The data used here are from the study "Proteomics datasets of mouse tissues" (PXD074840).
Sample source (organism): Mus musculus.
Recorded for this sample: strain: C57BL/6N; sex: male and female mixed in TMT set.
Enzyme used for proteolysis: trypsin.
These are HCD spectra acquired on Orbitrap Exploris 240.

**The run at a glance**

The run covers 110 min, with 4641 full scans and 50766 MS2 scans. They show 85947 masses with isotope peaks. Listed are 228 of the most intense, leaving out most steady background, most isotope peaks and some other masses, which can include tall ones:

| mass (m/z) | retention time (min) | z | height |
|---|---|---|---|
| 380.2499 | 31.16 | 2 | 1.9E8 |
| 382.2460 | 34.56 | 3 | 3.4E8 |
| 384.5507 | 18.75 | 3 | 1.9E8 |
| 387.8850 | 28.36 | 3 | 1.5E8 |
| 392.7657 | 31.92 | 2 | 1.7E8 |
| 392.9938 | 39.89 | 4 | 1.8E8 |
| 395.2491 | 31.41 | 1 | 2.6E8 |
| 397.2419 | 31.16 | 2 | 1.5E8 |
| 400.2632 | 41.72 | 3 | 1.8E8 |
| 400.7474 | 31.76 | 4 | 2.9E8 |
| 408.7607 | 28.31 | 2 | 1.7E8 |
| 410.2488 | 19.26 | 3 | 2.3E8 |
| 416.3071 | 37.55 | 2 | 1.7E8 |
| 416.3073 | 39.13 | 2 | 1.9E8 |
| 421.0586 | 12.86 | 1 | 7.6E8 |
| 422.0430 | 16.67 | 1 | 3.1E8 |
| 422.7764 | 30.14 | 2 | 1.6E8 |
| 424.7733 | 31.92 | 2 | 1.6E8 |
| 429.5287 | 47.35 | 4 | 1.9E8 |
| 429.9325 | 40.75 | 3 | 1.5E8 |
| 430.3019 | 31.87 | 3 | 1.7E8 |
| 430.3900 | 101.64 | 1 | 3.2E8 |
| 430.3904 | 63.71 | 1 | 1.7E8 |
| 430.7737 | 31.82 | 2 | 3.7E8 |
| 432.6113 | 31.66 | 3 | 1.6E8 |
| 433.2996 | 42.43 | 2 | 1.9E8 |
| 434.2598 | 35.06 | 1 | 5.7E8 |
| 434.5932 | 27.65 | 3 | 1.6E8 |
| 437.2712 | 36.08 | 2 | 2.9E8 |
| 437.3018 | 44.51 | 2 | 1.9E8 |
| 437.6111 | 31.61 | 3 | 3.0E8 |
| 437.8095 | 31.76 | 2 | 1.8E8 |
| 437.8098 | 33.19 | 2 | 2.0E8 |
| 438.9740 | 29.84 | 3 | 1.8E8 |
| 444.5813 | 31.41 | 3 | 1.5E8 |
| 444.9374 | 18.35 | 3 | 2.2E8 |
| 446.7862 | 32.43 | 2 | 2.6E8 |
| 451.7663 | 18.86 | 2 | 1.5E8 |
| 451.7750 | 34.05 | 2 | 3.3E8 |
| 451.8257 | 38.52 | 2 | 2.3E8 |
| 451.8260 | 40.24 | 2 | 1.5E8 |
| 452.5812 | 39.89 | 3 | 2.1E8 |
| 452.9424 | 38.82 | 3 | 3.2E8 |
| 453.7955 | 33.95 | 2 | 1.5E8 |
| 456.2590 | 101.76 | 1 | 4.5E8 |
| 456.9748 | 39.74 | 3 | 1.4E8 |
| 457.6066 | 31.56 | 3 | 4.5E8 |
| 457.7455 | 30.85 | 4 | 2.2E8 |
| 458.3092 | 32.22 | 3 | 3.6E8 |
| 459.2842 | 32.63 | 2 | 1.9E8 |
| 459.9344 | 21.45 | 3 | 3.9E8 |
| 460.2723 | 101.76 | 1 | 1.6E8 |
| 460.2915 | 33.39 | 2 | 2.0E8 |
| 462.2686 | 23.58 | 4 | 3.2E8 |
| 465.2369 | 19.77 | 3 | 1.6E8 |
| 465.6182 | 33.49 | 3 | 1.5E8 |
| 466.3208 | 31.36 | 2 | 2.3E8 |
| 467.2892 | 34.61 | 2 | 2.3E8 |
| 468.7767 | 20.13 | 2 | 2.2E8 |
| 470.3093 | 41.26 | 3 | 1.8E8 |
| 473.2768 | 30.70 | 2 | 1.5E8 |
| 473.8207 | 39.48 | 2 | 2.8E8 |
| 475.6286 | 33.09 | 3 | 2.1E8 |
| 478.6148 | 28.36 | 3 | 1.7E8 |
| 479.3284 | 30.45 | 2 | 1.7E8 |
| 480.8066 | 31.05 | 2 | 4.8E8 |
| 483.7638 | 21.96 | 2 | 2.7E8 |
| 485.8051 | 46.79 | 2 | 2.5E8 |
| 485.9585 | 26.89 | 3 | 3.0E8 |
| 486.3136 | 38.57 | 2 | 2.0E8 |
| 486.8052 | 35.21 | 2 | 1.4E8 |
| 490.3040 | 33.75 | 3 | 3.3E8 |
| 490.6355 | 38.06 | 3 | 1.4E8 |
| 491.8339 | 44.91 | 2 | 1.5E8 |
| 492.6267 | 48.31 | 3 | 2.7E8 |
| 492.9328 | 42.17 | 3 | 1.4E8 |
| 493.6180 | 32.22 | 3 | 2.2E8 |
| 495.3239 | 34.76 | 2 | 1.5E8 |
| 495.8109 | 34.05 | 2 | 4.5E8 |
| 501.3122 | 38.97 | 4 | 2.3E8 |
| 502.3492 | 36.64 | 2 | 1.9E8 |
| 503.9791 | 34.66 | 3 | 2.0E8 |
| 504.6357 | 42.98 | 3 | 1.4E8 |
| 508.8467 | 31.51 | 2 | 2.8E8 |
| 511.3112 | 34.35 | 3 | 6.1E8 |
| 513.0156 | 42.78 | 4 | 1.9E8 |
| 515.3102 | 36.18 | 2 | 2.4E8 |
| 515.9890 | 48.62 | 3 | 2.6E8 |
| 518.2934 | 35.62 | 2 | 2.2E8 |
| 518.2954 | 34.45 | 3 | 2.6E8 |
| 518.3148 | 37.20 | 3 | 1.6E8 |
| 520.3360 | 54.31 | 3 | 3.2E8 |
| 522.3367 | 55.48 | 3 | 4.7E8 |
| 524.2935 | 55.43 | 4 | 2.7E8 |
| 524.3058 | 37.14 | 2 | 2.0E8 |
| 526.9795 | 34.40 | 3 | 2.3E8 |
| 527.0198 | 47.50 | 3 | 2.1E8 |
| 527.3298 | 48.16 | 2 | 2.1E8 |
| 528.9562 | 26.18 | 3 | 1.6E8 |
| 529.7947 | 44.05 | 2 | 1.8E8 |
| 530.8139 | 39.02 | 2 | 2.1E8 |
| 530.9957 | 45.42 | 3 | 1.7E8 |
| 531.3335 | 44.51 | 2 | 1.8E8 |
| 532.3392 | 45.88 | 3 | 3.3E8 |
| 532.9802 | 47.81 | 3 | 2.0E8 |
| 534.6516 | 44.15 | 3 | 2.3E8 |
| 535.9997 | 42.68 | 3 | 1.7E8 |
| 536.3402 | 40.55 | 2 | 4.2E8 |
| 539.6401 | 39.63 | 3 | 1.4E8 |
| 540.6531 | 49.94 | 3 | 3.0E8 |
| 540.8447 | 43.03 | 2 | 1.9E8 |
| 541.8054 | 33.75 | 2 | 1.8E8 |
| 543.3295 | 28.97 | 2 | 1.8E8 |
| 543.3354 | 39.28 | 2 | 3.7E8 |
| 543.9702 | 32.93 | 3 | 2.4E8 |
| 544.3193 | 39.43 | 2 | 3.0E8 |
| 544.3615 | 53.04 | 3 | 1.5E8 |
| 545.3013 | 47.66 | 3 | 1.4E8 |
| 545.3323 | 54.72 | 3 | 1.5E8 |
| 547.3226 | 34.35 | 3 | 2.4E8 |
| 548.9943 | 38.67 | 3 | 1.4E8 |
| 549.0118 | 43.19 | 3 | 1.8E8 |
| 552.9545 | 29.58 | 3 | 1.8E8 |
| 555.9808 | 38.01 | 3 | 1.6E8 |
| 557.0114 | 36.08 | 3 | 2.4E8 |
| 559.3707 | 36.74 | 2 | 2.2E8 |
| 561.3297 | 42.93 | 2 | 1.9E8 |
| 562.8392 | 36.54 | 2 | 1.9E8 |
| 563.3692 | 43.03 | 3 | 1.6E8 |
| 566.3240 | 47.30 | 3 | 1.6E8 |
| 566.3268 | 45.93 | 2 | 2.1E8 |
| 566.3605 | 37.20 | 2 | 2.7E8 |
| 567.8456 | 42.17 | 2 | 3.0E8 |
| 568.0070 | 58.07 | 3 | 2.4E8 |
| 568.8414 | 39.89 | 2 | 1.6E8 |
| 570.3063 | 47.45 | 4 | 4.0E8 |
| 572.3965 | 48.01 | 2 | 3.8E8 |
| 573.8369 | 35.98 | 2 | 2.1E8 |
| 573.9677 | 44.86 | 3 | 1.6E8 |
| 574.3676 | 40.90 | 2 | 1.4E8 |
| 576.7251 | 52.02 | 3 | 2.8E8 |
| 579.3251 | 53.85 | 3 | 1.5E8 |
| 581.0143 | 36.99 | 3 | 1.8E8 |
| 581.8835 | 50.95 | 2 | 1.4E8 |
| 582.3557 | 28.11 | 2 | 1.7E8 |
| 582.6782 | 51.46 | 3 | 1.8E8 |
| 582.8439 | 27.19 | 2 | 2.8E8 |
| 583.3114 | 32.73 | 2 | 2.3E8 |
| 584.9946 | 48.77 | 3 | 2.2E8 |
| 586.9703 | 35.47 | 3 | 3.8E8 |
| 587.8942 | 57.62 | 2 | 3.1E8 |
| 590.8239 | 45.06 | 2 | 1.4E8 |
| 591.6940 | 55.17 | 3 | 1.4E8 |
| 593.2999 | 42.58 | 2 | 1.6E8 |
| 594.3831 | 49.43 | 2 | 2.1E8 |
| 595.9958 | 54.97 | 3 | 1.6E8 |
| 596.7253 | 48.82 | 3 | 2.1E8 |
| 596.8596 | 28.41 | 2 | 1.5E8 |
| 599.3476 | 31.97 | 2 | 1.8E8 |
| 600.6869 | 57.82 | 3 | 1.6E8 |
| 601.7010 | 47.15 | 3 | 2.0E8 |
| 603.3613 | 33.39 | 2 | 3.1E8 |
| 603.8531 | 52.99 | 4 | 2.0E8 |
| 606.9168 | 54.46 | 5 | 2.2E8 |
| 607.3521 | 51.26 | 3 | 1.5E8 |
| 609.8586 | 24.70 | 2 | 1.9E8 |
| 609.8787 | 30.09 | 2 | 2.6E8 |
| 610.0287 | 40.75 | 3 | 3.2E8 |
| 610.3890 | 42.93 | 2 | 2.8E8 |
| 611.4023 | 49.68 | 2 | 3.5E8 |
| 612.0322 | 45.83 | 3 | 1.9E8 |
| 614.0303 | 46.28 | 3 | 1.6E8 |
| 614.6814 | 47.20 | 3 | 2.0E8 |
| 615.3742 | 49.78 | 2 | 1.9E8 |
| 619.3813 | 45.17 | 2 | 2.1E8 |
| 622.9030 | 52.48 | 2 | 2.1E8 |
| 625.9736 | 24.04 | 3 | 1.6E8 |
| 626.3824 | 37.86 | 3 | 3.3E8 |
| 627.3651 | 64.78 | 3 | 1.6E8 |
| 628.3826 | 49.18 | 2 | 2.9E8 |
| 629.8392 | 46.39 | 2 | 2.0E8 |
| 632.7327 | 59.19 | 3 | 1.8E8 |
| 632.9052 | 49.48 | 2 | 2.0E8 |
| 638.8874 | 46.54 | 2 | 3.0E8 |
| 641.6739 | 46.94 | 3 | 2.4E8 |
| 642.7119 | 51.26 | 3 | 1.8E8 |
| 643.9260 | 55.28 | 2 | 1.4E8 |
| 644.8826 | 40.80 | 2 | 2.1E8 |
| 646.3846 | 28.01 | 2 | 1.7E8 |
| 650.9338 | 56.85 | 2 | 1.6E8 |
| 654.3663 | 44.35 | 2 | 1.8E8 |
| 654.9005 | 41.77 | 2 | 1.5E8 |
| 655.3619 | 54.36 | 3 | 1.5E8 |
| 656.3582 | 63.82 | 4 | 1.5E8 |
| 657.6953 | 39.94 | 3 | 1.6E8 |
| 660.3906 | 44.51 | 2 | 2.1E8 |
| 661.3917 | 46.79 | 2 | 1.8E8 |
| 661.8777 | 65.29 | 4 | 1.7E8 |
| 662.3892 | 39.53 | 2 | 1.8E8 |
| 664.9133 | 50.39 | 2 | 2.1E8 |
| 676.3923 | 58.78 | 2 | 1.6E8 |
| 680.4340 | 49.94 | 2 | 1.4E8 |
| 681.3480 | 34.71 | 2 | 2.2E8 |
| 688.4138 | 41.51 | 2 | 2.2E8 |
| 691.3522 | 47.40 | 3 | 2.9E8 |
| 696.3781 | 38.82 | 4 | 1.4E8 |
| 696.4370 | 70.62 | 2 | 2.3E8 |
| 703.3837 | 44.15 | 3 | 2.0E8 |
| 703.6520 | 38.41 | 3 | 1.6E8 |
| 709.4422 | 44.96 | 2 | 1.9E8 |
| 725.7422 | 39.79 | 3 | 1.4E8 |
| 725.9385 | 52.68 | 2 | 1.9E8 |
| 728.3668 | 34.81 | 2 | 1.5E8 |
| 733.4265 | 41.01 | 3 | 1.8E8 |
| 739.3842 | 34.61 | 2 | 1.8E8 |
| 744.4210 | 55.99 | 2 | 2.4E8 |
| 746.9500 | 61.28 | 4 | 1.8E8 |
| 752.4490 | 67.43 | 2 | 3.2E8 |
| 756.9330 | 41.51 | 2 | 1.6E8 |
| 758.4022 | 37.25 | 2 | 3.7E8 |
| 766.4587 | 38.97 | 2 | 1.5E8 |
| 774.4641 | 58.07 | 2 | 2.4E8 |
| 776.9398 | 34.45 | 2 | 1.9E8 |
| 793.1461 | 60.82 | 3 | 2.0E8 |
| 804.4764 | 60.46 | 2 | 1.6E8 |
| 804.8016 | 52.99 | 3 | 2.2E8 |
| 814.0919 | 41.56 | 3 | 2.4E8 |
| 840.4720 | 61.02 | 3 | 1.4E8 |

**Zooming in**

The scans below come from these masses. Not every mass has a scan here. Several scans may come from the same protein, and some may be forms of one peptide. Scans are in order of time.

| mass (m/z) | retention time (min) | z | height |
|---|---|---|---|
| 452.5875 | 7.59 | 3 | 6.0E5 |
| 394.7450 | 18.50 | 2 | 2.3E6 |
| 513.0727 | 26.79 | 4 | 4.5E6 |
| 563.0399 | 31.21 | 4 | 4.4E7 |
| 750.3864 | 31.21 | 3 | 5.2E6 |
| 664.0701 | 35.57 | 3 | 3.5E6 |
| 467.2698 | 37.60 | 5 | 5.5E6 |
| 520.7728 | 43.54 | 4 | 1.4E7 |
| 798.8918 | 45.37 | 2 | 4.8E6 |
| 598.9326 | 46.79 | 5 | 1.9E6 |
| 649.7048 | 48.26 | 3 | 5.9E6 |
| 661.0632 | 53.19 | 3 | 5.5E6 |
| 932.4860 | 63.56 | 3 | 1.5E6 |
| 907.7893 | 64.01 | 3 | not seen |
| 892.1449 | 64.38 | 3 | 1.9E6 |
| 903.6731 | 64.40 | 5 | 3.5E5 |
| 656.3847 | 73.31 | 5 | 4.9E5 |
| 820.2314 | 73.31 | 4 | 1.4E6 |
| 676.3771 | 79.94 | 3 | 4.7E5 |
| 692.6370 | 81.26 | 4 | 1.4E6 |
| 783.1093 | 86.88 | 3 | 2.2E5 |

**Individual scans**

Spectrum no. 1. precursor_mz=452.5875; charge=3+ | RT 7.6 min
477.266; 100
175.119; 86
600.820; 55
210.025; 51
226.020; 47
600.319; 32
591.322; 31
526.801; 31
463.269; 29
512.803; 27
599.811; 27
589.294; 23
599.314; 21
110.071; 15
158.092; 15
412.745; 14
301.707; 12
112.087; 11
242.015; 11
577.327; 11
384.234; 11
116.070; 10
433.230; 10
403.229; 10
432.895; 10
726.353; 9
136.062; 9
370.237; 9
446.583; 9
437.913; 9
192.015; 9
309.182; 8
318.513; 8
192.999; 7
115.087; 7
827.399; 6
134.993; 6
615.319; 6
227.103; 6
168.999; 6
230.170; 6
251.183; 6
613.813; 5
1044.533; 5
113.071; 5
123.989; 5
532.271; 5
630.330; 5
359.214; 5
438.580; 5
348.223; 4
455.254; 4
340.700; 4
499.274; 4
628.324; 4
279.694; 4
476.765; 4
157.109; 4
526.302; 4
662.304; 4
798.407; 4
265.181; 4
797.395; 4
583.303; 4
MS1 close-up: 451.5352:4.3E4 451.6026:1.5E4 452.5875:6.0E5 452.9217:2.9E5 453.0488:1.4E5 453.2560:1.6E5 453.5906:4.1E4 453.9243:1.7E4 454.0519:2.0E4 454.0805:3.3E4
Peak identities: no ion series assigned
What it could be: unassigned

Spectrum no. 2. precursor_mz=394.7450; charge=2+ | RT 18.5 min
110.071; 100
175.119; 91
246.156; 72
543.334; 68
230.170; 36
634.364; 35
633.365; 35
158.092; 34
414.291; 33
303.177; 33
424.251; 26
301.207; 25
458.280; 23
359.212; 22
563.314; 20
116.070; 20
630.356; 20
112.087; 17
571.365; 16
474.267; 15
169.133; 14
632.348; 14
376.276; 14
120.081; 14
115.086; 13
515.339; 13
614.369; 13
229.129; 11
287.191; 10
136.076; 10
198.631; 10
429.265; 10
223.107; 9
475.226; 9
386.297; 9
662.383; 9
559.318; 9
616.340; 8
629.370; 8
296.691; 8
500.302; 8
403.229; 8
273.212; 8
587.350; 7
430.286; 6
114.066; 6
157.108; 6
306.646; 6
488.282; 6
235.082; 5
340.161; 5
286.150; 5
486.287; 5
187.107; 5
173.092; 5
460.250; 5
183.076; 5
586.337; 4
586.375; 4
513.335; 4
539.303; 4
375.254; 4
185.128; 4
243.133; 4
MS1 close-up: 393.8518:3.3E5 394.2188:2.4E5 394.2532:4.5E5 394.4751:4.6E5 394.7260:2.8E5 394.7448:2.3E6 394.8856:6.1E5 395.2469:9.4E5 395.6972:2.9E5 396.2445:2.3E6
Peak identities: no ion series assigned
What it could be: no peptide assigned

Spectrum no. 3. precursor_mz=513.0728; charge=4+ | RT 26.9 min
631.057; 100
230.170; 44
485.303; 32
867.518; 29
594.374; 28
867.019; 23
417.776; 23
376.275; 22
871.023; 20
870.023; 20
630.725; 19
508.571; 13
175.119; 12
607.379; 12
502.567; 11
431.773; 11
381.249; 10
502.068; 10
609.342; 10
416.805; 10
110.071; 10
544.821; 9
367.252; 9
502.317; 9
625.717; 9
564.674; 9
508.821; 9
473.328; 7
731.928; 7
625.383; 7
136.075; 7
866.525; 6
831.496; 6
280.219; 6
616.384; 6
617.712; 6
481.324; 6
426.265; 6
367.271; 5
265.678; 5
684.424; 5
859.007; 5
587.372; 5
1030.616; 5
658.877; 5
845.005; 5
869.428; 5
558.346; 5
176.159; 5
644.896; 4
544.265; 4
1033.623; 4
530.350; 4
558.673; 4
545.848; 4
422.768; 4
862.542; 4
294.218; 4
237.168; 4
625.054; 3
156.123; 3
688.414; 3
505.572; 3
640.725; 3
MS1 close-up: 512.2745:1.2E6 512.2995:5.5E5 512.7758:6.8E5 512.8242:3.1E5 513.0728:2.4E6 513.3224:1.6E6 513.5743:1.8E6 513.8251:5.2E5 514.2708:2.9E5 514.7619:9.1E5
Peak identities: 376.275: y1, 367.271: y2²⁺, 416.805: y3²⁺, 481.324: y4²⁺, 545.848: y5²⁺, 594.374: y6²⁺, 644.896: y7²⁺, 688.414: y8²⁺, 731.928: y9²⁺, 294.218: b1²⁺, 381.249: b3²⁺, 862.542: b4, 431.773: b4²⁺, 544.821: b6²⁺, 609.342: b7²⁺, 658.877: b8²⁺, 558.673: b9³⁺, 422.768: b4-H2O²⁺, 508.571: prec-H2O⁴⁺, 508.821: prec-NH3⁴⁺, 230.170: tag ion
What it could be:
1. [TMT6plex]-K[TMT6plex]SSTPEEVK[TMT6plex]K[TMT6plex] (99%)
Protein: Cofilin-1 (Cfl1, P18760)

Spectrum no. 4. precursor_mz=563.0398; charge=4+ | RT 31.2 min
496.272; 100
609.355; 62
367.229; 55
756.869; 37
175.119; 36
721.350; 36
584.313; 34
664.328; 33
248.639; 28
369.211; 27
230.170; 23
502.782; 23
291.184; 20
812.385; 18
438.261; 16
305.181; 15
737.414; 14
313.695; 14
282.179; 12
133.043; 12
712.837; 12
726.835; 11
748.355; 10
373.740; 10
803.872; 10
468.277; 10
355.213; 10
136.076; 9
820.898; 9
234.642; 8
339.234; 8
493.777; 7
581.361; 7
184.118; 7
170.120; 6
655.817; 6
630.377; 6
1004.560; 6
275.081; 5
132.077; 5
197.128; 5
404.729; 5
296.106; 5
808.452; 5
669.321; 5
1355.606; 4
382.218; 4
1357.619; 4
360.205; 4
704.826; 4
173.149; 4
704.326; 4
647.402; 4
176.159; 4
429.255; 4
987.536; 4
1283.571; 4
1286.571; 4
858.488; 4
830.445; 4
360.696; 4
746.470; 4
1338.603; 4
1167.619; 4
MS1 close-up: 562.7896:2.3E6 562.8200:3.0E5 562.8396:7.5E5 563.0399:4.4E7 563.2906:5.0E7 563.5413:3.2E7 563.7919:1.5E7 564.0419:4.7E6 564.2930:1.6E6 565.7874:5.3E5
Peak identities: 175.119: y1, 647.402: y3, 746.470: y4, 373.740: y4²⁺, 438.261: y5²⁺, 1004.560: y6, 502.782: y6²⁺, 1167.619: y7, 584.313: y7²⁺, 664.328: y8²⁺, 721.350: y9²⁺, 756.869: y10²⁺, 820.898: y11²⁺, 367.229: b1, 184.118: b1²⁺, 496.272: b2, 248.639: b2²⁺, 609.355: b3, 305.181: b3²⁺, 737.414: b4, 369.211: b4²⁺, 808.452: b5, 404.729: b5²⁺, 630.377: y3-NH3, 858.488: y5-NH3, 429.255: y5-H2O²⁺, 987.536: y6-NH3, 493.777: y6-H2O²⁺, 655.817: y8-NH3²⁺, 712.837: y9-NH3²⁺, 748.355: y10-NH3²⁺, 812.385: y11-NH3²⁺, 360.205: b4-H2O²⁺, 360.696: b4-NH3²⁺, 339.234: a1, 468.277: a2, 581.361: a3, 275.081: internal-NC[Carbamidomethyl], 133.043: Imm-C(cam), 136.076: Imm-Y, 230.170: tag ion
What it could be:
1. [TMT6plex]-HELQANC[Carbamidomethyl]YEEVK[TMT6plex]DR (99%)
Protein: Cofilin-1 (Cfl1, P18760)

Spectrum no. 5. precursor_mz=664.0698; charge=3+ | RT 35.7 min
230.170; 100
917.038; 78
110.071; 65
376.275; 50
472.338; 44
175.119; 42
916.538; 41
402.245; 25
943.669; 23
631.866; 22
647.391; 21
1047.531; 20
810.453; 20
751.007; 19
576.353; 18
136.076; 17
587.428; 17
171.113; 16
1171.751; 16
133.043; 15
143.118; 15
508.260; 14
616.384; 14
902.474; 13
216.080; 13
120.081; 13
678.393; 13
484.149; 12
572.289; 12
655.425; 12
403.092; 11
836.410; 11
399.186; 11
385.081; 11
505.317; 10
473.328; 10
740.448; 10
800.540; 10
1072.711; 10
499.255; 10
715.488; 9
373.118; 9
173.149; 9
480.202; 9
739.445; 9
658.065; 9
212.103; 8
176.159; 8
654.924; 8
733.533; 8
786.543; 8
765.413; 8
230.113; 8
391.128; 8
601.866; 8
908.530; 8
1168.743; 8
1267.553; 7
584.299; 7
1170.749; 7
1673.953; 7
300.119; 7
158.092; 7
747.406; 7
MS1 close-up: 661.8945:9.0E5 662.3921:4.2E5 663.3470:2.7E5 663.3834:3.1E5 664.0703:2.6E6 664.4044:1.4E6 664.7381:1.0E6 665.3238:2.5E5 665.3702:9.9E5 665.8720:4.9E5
Peak identities: 376.275: y1, 733.533: y2, 943.669: y4, 472.338: y4²⁺, 1072.711: y5, 715.488: y6²⁺, 751.007: y7²⁺, 800.540: y8²⁺, 616.384: y10³⁺, 391.128: b3, 1047.531: b7, 373.118: b3-H2O, 658.065: prec-H2O³⁺, 133.043: Imm-C(cam), 230.170: tag ion
What it could be:
1. [Acetyl]-TSC[Carbamidomethyl]VAK[TMT6plex]EPIK[TMT6plex]K[TMT6plex] (99%)
Protein: Aspartoacylase (Aspa, Q8R3P0)

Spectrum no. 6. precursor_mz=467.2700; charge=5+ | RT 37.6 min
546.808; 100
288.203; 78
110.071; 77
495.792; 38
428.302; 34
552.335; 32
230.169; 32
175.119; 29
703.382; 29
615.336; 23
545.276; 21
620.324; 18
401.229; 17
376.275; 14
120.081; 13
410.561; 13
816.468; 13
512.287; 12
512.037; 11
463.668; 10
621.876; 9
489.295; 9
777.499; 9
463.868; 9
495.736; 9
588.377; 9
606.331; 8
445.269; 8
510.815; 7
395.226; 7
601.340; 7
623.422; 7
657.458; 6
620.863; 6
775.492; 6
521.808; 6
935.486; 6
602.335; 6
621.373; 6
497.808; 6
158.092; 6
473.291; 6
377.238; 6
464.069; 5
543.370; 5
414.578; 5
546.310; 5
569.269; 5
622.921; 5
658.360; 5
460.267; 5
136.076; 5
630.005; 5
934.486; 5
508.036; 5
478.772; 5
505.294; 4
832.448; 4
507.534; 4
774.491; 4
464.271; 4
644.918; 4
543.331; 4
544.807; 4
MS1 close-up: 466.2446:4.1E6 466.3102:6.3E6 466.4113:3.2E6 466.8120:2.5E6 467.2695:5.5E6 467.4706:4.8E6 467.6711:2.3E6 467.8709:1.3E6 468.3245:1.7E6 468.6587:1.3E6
Peak identities: 175.119: y1, 288.203: y2, 445.269: y5²⁺, 495.792: y6²⁺, 552.335: y7²⁺, 620.863: y8²⁺, 377.238: b1, 505.294: b3, 620.324: b4, 489.295: b5²⁺, 546.808: b6²⁺, 615.336: b7²⁺, 410.561: b7³⁺, 158.092: y1-NH3, 543.331: y7-H2O²⁺, 606.331: b7-H2O²⁺, 463.668: prec-H2O⁵⁺, 463.868: prec-NH3⁵⁺, 473.291: internal-DK[TMT6plex], 602.335: internal-K[TMT6plex]ED, 703.382: internal-TK[TMT6plex]ED, 110.071: Imm-H, 120.081: Imm-F, 230.169: tag ion, 464.069: prec-NH3⁵⁺ isotope, 464.271: prec-NH3⁵⁺ 2nd isotope
What it could be:
1. [TMT6plex]-FAGDK[TMT6plex]DHLTK[TMT6plex]EDLR (99%)
Protein: Protein S100-A10 (S100a10, P08207)

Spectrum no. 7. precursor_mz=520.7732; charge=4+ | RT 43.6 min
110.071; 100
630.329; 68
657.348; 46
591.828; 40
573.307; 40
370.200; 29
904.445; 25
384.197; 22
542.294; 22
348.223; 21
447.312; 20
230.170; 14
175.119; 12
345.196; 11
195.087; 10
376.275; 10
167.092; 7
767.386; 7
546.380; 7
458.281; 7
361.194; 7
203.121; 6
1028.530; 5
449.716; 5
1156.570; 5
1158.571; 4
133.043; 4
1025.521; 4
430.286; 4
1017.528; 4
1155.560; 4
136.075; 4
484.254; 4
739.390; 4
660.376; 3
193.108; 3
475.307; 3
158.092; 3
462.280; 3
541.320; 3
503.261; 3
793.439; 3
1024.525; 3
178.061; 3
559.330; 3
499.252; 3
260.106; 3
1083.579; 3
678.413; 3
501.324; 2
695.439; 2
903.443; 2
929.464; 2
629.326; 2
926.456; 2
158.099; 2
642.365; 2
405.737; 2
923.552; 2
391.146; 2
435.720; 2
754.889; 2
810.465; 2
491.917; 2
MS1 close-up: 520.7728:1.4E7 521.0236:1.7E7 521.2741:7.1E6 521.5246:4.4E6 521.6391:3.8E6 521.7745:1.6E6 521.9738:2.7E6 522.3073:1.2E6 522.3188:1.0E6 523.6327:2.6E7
Peak identities: 175.119: y1, 695.439: y3, 348.223: y3²⁺, 810.465: y4, 405.737: y4²⁺, 923.552: y5, 462.280: y5²⁺, 1083.579: y6, 542.294: y6²⁺, 591.828: y7²⁺, 657.348: y8²⁺, 484.254: y9³⁺, 503.261: y10³⁺, 345.196: b1, 458.281: b2, 573.307: b3, 630.329: b4, 767.386: b5, 384.197: b5²⁺, 449.716: b6²⁺, 499.252: b7²⁺, 158.092: y1-NH3, 678.413: y3-NH3, 793.439: y4-NH3, 430.286: a2, 739.390: a5, 167.092: internal-GH-CO, 195.087: internal-GH, 260.106: internal-VC[Carbamidomethyl], 391.146: internal-MVC[Carbamidomethyl], 110.071: Imm-H, 133.043: Imm-C(cam), 136.075: Imm-Y, 230.170: tag ion
What it could be:
1. [TMT6plex]-DIDGHMVC[Carbamidomethyl]LDK[TMT6plex]YR (99%)
Protein: Phospholipid hydroperoxide glutathione peroxidase GPX4 (Gpx4, O70325)

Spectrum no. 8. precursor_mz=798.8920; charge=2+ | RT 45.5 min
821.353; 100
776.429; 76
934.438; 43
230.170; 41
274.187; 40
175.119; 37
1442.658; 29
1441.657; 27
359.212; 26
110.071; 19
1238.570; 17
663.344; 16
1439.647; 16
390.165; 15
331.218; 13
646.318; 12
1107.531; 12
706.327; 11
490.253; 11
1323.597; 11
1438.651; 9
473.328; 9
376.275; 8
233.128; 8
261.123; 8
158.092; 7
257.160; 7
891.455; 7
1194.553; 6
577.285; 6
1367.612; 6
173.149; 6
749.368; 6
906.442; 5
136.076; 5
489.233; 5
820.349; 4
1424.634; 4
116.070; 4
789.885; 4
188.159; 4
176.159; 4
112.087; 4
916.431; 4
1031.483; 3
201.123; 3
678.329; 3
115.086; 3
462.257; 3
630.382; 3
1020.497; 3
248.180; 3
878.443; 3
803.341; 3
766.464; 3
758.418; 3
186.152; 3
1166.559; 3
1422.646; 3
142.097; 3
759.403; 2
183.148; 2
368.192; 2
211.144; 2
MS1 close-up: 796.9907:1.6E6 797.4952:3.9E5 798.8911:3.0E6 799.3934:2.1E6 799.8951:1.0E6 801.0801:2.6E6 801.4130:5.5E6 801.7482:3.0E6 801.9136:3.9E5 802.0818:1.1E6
Peak identities: 175.119: y1, 274.187: y2, 663.344: y5, 776.429: y6, 891.455: y7, 1020.497: y8, 1107.531: y9, 1238.570: y10, 359.212: b1, 490.253: b2, 577.285: b3, 706.327: b4, 821.353: b5, 934.438: b6, 1031.483: b7, 1194.553: b8, 1323.597: b9, 158.092: y1-NH3, 257.160: y2-NH3, 646.318: y5-NH3, 758.418: y6-H2O, 759.403: y6-NH3, 803.341: b5-H2O, 916.431: b6-H2O, 331.218: a1, 462.257: a2, 678.329: a4, 906.442: a6, 1166.559: a8, 789.885: prec-H2O²⁺, 183.148: internal-LP-CO, 211.144: internal-LP, 233.128: internal-PY-CO, 261.123: internal-PY, 390.165: internal-PYE, 489.233: internal-DLPY, 112.087: Imm-R-NH3, 136.076: Imm-Y, 230.170: tag ion
What it could be:
1. [TMT6plex]-EMSEDLPYEVR (99%)
Protein: Aspartoacylase (Aspa, Q8R3P0)

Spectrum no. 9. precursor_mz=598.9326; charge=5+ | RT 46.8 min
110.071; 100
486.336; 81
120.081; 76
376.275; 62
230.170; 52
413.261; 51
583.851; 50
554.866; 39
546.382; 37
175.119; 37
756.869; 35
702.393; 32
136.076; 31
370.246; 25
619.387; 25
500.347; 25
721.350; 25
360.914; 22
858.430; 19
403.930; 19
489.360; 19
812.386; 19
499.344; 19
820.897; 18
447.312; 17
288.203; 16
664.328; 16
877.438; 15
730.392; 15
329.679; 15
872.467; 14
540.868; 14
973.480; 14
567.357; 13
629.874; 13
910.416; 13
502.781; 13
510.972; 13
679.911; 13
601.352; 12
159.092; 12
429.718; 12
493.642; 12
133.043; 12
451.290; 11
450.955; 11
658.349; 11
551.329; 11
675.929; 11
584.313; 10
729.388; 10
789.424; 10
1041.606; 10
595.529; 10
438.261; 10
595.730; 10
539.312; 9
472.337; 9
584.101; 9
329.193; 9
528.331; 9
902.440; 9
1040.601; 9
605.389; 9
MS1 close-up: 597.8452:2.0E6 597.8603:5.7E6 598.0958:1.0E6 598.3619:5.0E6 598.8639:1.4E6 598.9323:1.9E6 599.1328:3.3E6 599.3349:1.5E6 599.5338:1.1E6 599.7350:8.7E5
Against scan 4, this peptide measures about 741.50 Da heavier. Shared peaks include scan 4's y1, y5²⁺, y6²⁺, y7²⁺, y8²⁺, y9²⁺, y10²⁺ and y11²⁺. Shifted by that mass, divided by the ion's charge: that scan's b1²⁺ to 554.866 (b6²⁺ here), b2²⁺ to 619.387 (b7²⁺ here), b3²⁺ to 675.929 (b8²⁺ here).
Peak identities: 175.119: y1, 438.261: y5²⁺, 502.781: y6²⁺, 584.313: y7²⁺, 664.328: y8²⁺, 721.350: y9²⁺, 756.869: y10²⁺, 820.897: y11²⁺, 877.438: y12²⁺, 486.336: b5²⁺, 554.866: b6²⁺, 370.246: b6³⁺, 619.387: b7²⁺, 413.261: b7³⁺, 675.929: b8²⁺, 450.955: b8³⁺, 493.642: b9³⁺, 812.386: y11-NH3²⁺, 595.529: prec-NH3⁵⁺, 110.071: Imm-H, 133.043: Imm-C(cam), 136.076: Imm-Y, 230.170: tag ion, 451.290: b8³⁺ isotope, 595.730: prec-NH3⁵⁺ isotope
What it could be:
1. [TMT6plex]-LTGIK[TMT6plex]HELQANC[Carbamidomethyl]YEEVK[TMT6plex]DR (99%)
Protein: Cofilin-1 (Cfl1, P18760)

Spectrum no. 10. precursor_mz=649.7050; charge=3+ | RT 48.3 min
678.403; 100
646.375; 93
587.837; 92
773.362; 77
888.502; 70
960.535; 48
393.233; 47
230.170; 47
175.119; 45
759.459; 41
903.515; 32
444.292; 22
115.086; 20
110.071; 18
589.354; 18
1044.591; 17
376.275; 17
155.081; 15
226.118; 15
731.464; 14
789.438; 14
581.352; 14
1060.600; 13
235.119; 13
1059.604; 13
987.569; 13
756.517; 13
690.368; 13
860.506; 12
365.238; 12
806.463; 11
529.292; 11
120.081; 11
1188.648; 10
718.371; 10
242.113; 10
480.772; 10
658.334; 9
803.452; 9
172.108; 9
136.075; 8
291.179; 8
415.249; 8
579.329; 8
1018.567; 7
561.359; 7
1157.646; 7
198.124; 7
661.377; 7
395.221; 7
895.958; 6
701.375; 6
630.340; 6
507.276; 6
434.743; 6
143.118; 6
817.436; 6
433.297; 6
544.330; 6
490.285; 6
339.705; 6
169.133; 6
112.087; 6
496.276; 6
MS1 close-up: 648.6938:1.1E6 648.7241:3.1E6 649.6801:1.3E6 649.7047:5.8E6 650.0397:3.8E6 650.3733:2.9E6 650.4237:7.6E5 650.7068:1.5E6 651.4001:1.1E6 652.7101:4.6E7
Peak identities: 175.119: y1, 444.292: y4, 581.352: y5, 291.179: y5²⁺, 678.403: y6, 339.705: y6²⁺, 806.463: y7, 903.515: y8, 960.535: y9, 480.772: y9²⁺, 1059.604: y10, 1188.648: y11, 393.233: b1, 490.285: b2, 589.354: b3, 646.375: b4, 759.459: b5, 888.502: b6, 987.569: b7, 1044.591: b8, 661.377: y6-NH3, 789.438: y7-NH3, 395.221: y7-NH3²⁺, 365.238: a1, 561.359: a3, 731.464: a5, 860.506: a6, 155.081: internal-GP, 198.124: internal-PQ-CO, 226.118: internal-PQ, 235.119: internal-PH, 496.276: internal-PVGIE, 110.071: Imm-H, 112.087: Imm-R-NH3, 136.075: Imm-Y, 230.170: tag ion, 1060.600: y10 isotope
What it could be:
1. [TMT6plex]-YPVGIEVGPQPHGVLR (99%)
Protein: Aspartoacylase (Aspa, Q8R3P0)

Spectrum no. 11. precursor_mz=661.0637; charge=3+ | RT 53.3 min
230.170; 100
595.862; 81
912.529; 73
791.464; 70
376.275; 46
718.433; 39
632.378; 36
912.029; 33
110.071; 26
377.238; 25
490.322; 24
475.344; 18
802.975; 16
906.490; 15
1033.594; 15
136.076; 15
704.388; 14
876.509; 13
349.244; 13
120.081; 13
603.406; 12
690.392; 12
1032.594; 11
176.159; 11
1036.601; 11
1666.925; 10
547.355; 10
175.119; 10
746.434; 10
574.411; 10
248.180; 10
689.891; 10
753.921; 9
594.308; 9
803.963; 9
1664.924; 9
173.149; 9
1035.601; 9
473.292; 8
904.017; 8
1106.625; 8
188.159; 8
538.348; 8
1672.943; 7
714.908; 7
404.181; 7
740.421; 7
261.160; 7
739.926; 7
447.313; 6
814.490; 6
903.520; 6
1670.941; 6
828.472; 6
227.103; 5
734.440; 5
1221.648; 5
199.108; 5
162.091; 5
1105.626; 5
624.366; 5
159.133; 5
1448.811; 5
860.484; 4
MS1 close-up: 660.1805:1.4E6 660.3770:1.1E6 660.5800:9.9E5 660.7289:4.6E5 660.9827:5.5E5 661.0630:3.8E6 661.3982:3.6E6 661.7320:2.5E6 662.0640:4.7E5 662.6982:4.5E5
Peak identities: 376.275: y1, 475.344: y2, 574.411: y3, 734.440: y4, 791.464: y5, 906.490: y6, 632.378: y7²⁺, 689.891: y8²⁺, 746.434: y9²⁺, 802.975: y10²⁺, 377.238: b1, 490.322: b2, 603.406: b3, 718.433: b4, 538.348: b5²⁺, 595.862: b6²⁺, 704.388: b8²⁺, 753.921: b9²⁺, 349.244: a1, 473.292: internal-DK[TMT6plex], 120.081: Imm-F, 230.170: tag ion, 690.392: y8²⁺ isotope
What it could be:
1. [TMT6plex]-FLIDK[TMT6plex]N[Deamidated]GC[Carbamidomethyl]VVK[TMT6plex] (99%)
Protein: Phospholipid hydroperoxide glutathione peroxidase GPX4 (Gpx4, O70325)

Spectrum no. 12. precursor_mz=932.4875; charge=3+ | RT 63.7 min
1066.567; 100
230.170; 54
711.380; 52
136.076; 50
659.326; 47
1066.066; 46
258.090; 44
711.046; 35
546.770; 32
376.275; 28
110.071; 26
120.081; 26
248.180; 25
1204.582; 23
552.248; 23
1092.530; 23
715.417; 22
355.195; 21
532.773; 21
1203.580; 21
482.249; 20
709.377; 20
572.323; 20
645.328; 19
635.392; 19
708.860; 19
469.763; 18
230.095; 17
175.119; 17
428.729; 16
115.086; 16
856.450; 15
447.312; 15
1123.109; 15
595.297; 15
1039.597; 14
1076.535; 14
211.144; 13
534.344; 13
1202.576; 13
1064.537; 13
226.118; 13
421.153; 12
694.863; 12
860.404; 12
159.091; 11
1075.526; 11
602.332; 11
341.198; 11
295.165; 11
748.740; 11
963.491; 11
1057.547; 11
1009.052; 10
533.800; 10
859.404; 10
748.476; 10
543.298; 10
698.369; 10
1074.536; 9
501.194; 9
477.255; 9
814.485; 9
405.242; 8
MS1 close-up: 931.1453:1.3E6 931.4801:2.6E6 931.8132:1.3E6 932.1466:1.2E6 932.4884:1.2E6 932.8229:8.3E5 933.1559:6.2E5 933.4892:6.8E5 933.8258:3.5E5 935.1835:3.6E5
Peak identities: 295.165: y2, 552.248: y4, 963.491: b6, 482.249: b6²⁺, 1092.530: b7, 546.770: b7²⁺, 595.297: b8²⁺, 659.326: b9²⁺, 708.860: b10²⁺, 1066.066: b14²⁺, 1057.547: b14-NH3²⁺, 1064.537: a7, 421.153: internal-PC[Carbamidomethyl]Y, 602.332: internal-EK[TMT6plex]D, 715.417: internal-IEK[TMT6plex]D, 136.076: Imm-Y, 230.170: tag ion, 1066.567: b14²⁺ isotope
What it could be:
1. [TMT6plex]-RYGPMEEPQVIEK[TMT6plex]DLPC[Carbamidomethyl]YL (90%)
Protein: Phospholipid hydroperoxide glutathione peroxidase GPX4 (Gpx4, O70325)
Another precursor seems to contribute: [TMT6plex]-FASYC[Carbamidomethyl]LTEPGSGSDAASLLTSAK[TMT6plex] (3+, m/z 931.15): 376.275: y1, 447.312: y2, 534.344: y3, 635.392: y4, 698.369: b4, 748.476: y5

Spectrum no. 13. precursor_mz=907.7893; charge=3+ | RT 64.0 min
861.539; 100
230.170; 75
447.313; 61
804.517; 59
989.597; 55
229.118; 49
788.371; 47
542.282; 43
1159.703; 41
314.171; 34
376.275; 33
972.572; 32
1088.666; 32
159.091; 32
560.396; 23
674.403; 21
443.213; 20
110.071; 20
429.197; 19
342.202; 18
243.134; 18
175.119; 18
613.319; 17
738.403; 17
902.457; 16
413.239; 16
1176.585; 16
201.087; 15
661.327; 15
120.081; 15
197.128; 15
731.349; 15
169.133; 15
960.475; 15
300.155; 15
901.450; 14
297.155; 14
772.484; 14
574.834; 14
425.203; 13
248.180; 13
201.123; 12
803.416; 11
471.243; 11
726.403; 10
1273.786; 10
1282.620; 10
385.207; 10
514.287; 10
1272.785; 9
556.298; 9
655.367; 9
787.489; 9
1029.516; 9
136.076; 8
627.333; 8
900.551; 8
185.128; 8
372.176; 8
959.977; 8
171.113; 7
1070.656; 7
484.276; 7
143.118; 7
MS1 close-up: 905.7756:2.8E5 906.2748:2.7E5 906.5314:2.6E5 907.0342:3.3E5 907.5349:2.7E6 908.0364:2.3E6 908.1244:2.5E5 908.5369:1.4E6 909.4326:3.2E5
Peak identities: 175.119: y1, 661.327: y6, 902.457: y15²⁺, 959.977: y16²⁺, 803.416: b5, 159.091: Imm-W, 230.170: tag ion, 960.475: y16²⁺ isotope
What it could be:
1. [TMT6plex]-EVMVDDRLVTMQIWDTAGQER (60%)
2. something unlisted (40%)
Protein: Ras-related protein Rab-7a (Rab7a, P51150), if the peptide is right

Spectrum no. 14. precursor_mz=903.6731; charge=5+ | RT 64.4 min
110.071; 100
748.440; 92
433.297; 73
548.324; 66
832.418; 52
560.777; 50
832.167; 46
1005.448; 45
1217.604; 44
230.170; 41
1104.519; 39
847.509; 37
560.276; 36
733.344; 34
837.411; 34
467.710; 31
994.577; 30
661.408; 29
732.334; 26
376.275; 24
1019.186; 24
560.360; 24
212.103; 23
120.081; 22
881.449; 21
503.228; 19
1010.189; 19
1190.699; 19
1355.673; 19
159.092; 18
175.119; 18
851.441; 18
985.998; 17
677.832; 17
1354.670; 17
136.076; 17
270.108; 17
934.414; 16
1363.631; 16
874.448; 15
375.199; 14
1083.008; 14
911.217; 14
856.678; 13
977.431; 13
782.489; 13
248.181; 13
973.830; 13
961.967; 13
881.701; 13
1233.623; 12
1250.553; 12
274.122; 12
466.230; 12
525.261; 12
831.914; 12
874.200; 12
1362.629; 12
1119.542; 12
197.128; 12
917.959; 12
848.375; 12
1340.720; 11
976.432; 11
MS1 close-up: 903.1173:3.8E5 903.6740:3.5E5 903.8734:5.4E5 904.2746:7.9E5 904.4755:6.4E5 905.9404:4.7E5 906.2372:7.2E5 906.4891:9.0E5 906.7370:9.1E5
Peak identities: 376.275: y1, 433.297: y2, 548.324: y3, 661.408: y4, 748.440: y5, 847.509: y6, 994.577: y7, 1190.699: y9, 732.334: b5, 934.414: b7, 1005.448: b8, 1104.519: b9, 1217.604: b10, 1354.670: b11, 677.832: b11²⁺, 1083.008: b18²⁺, 1019.186: b23³⁺, 197.128: internal-PV, 212.103: internal-PN, 270.108: internal-PGD, 274.122: internal-MAA, 466.230: internal-PGDPV, 110.071: Imm-H, 120.081: Imm-F, 159.092: Imm-W, 230.170: tag ion, 1355.673: b11 isotope
What it could be:
1. [TMT6plex]-NESGDMAAVIHPNLQDQDWK[TMT6plex]PLHPGDPVFVSLDGK[TMT6plex] (90%)
Protein: Aspartoacylase (Aspa, Q8R3P0)

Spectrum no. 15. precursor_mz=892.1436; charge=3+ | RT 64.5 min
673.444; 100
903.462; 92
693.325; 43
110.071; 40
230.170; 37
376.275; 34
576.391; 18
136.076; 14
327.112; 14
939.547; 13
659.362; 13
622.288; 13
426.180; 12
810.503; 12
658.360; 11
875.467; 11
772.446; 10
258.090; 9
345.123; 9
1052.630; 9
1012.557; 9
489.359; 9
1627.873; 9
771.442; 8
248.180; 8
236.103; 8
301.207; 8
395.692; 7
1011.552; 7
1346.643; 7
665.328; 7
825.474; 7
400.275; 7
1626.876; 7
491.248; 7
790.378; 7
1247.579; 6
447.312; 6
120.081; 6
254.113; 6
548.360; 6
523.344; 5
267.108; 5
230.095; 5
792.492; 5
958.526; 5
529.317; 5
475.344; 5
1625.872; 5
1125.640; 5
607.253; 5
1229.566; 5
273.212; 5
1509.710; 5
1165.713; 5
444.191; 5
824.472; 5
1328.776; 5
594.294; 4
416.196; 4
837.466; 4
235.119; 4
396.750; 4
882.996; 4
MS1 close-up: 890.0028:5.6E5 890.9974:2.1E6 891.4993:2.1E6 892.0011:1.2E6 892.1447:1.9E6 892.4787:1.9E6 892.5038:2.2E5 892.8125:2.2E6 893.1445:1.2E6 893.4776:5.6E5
Peak identities: 376.275: y1, 489.359: y2, 576.391: y3, 673.444: y4, 810.503: y5, 939.547: y6, 1052.630: y7, 1165.713: y8, 1328.776: y9, 491.248: b2, 622.288: b3, 693.325: b4, 790.378: b5, 903.462: b6, 1247.579: b9, 1346.643: b10, 1509.710: b11, 792.492: y5-H2O, 396.750: y5-H2O²⁺, 1229.566: b9-H2O, 594.294: a3, 665.328: a4, 875.467: a6, 230.095: internal-PC[Carbamidomethyl]-CO, 235.119: internal-HP, 258.090: internal-PC[Carbamidomethyl], 267.108: internal-EH, 327.112: internal-PC[Carbamidomethyl]S-H2O, 345.123: internal-PC[Carbamidomethyl]S, 444.191: internal-PC[Carbamidomethyl]SV, 607.253: internal-PC[Carbamidomethyl]SVY, 110.071: Imm-H, 136.076: Imm-Y, 230.170: tag ion
What it could be:
1. [TMT6plex]-TC[Carbamidomethyl]MAPLPC[Carbamidomethyl]SVYLIEHPSLK[TMT6plex] (99%)
Protein: Aspartoacylase (Aspa, Q8R3P0)
Another precursor seems to contribute: [TMT6plex]-AVEEIWFETAK[TMT6plex] (2+, m/z 891.00): 400.275: b2, 447.312: y2, 529.317: b3, 548.360: y3, 658.360: b4, 771.442: b5, 824.472: y5

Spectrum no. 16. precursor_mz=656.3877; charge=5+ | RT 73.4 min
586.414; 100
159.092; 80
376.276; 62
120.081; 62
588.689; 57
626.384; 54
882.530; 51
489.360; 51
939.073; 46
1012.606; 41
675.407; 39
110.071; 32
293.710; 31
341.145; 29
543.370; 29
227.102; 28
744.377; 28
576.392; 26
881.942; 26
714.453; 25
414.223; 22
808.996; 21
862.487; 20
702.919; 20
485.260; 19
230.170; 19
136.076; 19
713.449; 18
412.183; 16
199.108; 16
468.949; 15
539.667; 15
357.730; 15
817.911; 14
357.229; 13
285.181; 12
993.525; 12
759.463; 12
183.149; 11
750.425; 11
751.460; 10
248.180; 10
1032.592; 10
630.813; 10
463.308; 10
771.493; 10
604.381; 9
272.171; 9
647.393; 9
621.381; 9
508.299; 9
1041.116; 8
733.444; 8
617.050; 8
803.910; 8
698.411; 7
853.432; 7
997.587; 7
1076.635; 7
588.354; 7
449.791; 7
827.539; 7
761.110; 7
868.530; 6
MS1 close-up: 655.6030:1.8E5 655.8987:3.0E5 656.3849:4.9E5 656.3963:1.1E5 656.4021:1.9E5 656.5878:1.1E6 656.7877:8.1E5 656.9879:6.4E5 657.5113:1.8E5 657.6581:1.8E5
Peak identities: 376.276: y1, 489.360: y2, 586.414: y3, 293.710: y3²⁺, 771.493: y5, 997.587: y7, 702.919: b6²⁺, 468.949: b6³⁺, 759.463: b7²⁺, 808.996: b8²⁺, 539.667: b8³⁺, 882.530: b9²⁺, 588.689: b9³⁺, 939.073: b10²⁺, 626.384: b10³⁺, 1012.606: b11²⁺, 675.407: b11³⁺, 761.110: b13³⁺, 199.108: internal-PE-CO, 227.102: internal-PE, 341.145: internal-PEN, 412.183: internal-APEN, 120.081: Imm-F, 159.092: Imm-W, 230.170: tag ion
What it could be:
1. [TMT6plex]-ESK[TMT6plex]K[TMT6plex]EDLVFIFWAPENAPLK[TMT6plex] (99%)
Protein: Cofilin-1 (Cfl1, P18760)
Another precursor seems to contribute: [TMT6plex]-LSFVGELGWELHVPR (3+, m/z 656.70): 272.171: y2, 508.299: y4, 621.381: y5, 733.444: b5, 750.425: y6, 862.487: b6, 993.525: y8, 1032.592: b8

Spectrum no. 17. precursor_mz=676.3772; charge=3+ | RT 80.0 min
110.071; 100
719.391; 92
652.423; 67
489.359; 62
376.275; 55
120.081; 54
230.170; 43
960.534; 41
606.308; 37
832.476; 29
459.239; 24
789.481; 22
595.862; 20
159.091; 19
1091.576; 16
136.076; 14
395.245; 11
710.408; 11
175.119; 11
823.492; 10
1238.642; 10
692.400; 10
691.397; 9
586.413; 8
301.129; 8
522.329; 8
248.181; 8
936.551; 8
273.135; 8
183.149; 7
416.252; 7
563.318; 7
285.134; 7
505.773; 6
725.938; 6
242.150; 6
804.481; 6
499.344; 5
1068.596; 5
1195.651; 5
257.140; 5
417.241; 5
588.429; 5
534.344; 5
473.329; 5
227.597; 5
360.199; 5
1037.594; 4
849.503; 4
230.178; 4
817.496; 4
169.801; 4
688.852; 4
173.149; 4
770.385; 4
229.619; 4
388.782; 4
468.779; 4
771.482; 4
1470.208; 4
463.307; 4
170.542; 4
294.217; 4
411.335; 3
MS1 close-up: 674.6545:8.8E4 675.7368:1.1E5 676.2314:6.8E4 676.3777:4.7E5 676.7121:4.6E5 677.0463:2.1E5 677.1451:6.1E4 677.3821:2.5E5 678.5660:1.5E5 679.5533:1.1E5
Peak identities: 376.275: y1, 489.359: y2, 652.423: y3, 789.481: y4, 395.245: y4²⁺, 936.551: y5, 468.779: y5²⁺, 1195.651: y7, 459.239: b2, 606.308: b3, 719.391: b4, 832.476: b5, 960.534: b6, 1091.576: b7, 1238.642: b8, 691.397: a4, 804.481: a5, 242.150: internal-IQ, 257.140: internal-FH-CO, 273.135: internal-HY-CO, 285.134: internal-FH, 301.129: internal-HY, 110.071: Imm-H, 120.081: Imm-F, 136.076: Imm-Y, 230.170: tag ion
What it could be:
1. [TMT6plex]-NDFLIQMFHYIK[TMT6plex] (99%)
Protein: Aspartoacylase (Aspa, Q8R3P0)

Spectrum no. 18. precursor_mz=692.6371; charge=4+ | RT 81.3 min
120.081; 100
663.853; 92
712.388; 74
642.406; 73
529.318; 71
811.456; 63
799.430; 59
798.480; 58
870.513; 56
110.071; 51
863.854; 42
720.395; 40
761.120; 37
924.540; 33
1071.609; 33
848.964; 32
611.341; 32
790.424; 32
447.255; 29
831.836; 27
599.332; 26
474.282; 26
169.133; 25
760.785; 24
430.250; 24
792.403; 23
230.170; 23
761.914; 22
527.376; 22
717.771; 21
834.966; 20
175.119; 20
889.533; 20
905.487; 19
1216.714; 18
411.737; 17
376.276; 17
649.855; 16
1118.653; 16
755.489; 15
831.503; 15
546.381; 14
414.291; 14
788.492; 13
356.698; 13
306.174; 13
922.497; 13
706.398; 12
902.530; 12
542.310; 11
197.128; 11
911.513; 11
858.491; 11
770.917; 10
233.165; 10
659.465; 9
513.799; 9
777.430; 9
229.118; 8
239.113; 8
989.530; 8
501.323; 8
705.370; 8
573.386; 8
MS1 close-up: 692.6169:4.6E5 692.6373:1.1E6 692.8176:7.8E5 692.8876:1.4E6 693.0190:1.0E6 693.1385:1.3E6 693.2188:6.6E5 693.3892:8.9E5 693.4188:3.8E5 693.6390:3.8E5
Peak identities: 175.119: y1, 474.282: y3, 611.341: y4, 306.174: y4²⁺, 712.388: y5, 356.698: y5²⁺, 811.456: y6, 924.540: y7, 1071.609: y8, 414.291: b2, 527.376: b3, 788.492: b6, 889.533: b7, 513.799: b8²⁺, 542.310: b9²⁺, 599.332: b10²⁺, 663.853: b11²⁺, 720.395: b12²⁺, 770.917: b13²⁺, 799.430: b14²⁺, 848.964: b15²⁺, 922.497: b16²⁺, 777.430: y13-NH3²⁺, 761.914: b13-H2O²⁺, 790.424: b14-H2O²⁺, 239.113: internal-TH, 110.071: Imm-H, 120.081: Imm-F, 230.170: tag ion
What it could be:
1. [TMT6plex]-IAIFGGTHGNELTGVFLVTHWLR (99%)
Protein: Aspartoacylase (Aspa, Q8R3P0)

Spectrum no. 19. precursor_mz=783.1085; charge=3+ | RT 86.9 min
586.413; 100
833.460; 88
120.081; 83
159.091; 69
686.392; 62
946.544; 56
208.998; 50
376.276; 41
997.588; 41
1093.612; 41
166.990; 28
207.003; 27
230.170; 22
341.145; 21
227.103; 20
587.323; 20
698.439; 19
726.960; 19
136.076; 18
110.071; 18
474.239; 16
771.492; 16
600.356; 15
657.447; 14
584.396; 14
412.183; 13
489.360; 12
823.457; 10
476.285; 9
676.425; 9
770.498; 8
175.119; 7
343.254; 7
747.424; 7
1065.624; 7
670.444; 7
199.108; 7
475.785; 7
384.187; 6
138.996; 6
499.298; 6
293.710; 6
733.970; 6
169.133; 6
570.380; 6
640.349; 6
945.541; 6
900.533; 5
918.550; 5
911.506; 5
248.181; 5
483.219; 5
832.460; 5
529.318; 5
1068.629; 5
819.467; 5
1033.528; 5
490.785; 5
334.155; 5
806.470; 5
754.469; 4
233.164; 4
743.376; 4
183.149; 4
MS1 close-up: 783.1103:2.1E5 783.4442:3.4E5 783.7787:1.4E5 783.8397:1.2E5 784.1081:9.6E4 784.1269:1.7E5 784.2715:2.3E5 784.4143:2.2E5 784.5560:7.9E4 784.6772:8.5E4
Against scan 16, this peptide measures about 930.60 Da lighter. The peaks in common include scan 16's y1, y2, y3, y3²⁺, y5 and y7.
Peak identities: 376.276: y1, 489.360: y2, 586.413: y3, 293.710: y3²⁺, 657.447: y4, 771.492: y5, 900.533: y6, 997.588: y7, 499.298: y7²⁺, 1068.629: y8, 474.239: b2, 587.323: b3, 686.392: b4, 833.460: b5, 946.544: b6, 1093.612: b7, 754.469: y5-NH3, 490.785: y7-NH3²⁺, 918.550: a6, 1065.624: a7, 199.108: internal-PE-CO, 227.103: internal-PE, 334.155: internal-FW, 341.145: internal-PEN, 412.183: internal-APEN, 120.081: Imm-F, 159.091: Imm-W, 230.170: tag ion
What it could be:
1. [TMT6plex]-EDLVFIFWAPENAPLK[TMT6plex] (99%)
Protein: Cofilin-1 (Cfl1, P18760)

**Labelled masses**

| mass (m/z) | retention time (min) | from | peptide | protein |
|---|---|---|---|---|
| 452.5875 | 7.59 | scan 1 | unlabelled | - |
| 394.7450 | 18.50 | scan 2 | unlabelled | - |
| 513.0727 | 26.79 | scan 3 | [TMT6plex]-K[TMT6plex]SSTPEEVK[TMT6plex]K[TMT6plex] | Cfl1 |
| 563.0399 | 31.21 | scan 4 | [TMT6plex]-HELQANC[Carbamidomethyl]YEEVK[TMT6plex]DR | Cfl1 |
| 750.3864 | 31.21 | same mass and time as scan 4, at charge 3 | [TMT6plex]-HELQANC[Carbamidomethyl]YEEVK[TMT6plex]DR | Cfl1 |
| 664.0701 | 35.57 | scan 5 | [Acetyl]-TSC[Carbamidomethyl]VAK[TMT6plex]EPIK[TMT6plex]K[TMT6plex] | Aspa |
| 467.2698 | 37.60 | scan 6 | [TMT6plex]-FAGDK[TMT6plex]DHLTK[TMT6plex]EDLR | S100a10 |
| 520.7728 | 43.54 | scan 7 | [TMT6plex]-DIDGHMVC[Carbamidomethyl]LDK[TMT6plex]YR | Gpx4 |
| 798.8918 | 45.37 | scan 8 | [TMT6plex]-EMSEDLPYEVR | Aspa |
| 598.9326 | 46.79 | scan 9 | [TMT6plex]-LTGIK[TMT6plex]HELQANC[Carbamidomethyl]YEEVK[TMT6plex]DR | Cfl1 |
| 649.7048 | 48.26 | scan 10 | [TMT6plex]-YPVGIEVGPQPHGVLR | Aspa |
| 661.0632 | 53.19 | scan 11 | [TMT6plex]-FLIDK[TMT6plex]N[Deamidated]GC[Carbamidomethyl]VVK[TMT6plex] | Gpx4 |
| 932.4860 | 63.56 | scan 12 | [TMT6plex]-RYGPMEEPQVIEK[TMT6plex]DLPC[Carbamidomethyl]YL | Gpx4 |
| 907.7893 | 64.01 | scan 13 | [TMT6plex]-EVMVDDRLVTMQIWDTAGQER (uncertain) | Rab7a, if the peptide is right |
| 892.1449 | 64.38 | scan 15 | [TMT6plex]-TC[Carbamidomethyl]MAPLPC[Carbamidomethyl]SVYLIEHPSLK[TMT6plex] | Aspa |
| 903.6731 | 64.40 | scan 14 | [TMT6plex]-NESGDMAAVIHPNLQDQDWK[TMT6plex]PLHPGDPVFVSLDGK[TMT6plex] | Aspa |
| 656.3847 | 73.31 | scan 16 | [TMT6plex]-ESK[TMT6plex]K[TMT6plex]EDLVFIFWAPENAPLK[TMT6plex] | Cfl1 |
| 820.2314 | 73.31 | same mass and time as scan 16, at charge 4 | [TMT6plex]-ESK[TMT6plex]K[TMT6plex]EDLVFIFWAPENAPLK[TMT6plex] | Cfl1 |
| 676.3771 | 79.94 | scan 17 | [TMT6plex]-NDFLIQMFHYIK[TMT6plex] | Aspa |
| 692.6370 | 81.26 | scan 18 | [TMT6plex]-IAIFGGTHGNELTGVFLVTHWLR | Aspa |
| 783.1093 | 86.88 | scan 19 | [TMT6plex]-EDLVFIFWAPENAPLK[TMT6plex] | Cfl1 |

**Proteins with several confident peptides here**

- Scans 3, 4, 9, 16 and 19: 5 peptides of Cofilin-1 (Cfl1, P18760). These scans cover residues 22-31, 93-112 and 128-146 of its 166 residues.
- Scans 5, 8, 10, 14, 15, 17 and 18: 7 peptides of Aspartoacylase (Aspa, Q8R3P0). These scans cover residues 2-35, 80-90, 132-162, 172-187 and 233-267 of its 312 residues.
- Scans 7, 11 and 12: 3 peptides of Phospholipid hydroperoxide glutathione peroxidase GPX4 (Gpx4, O70325). These scans cover residues 48-60 and 168-197 of its 197 residues.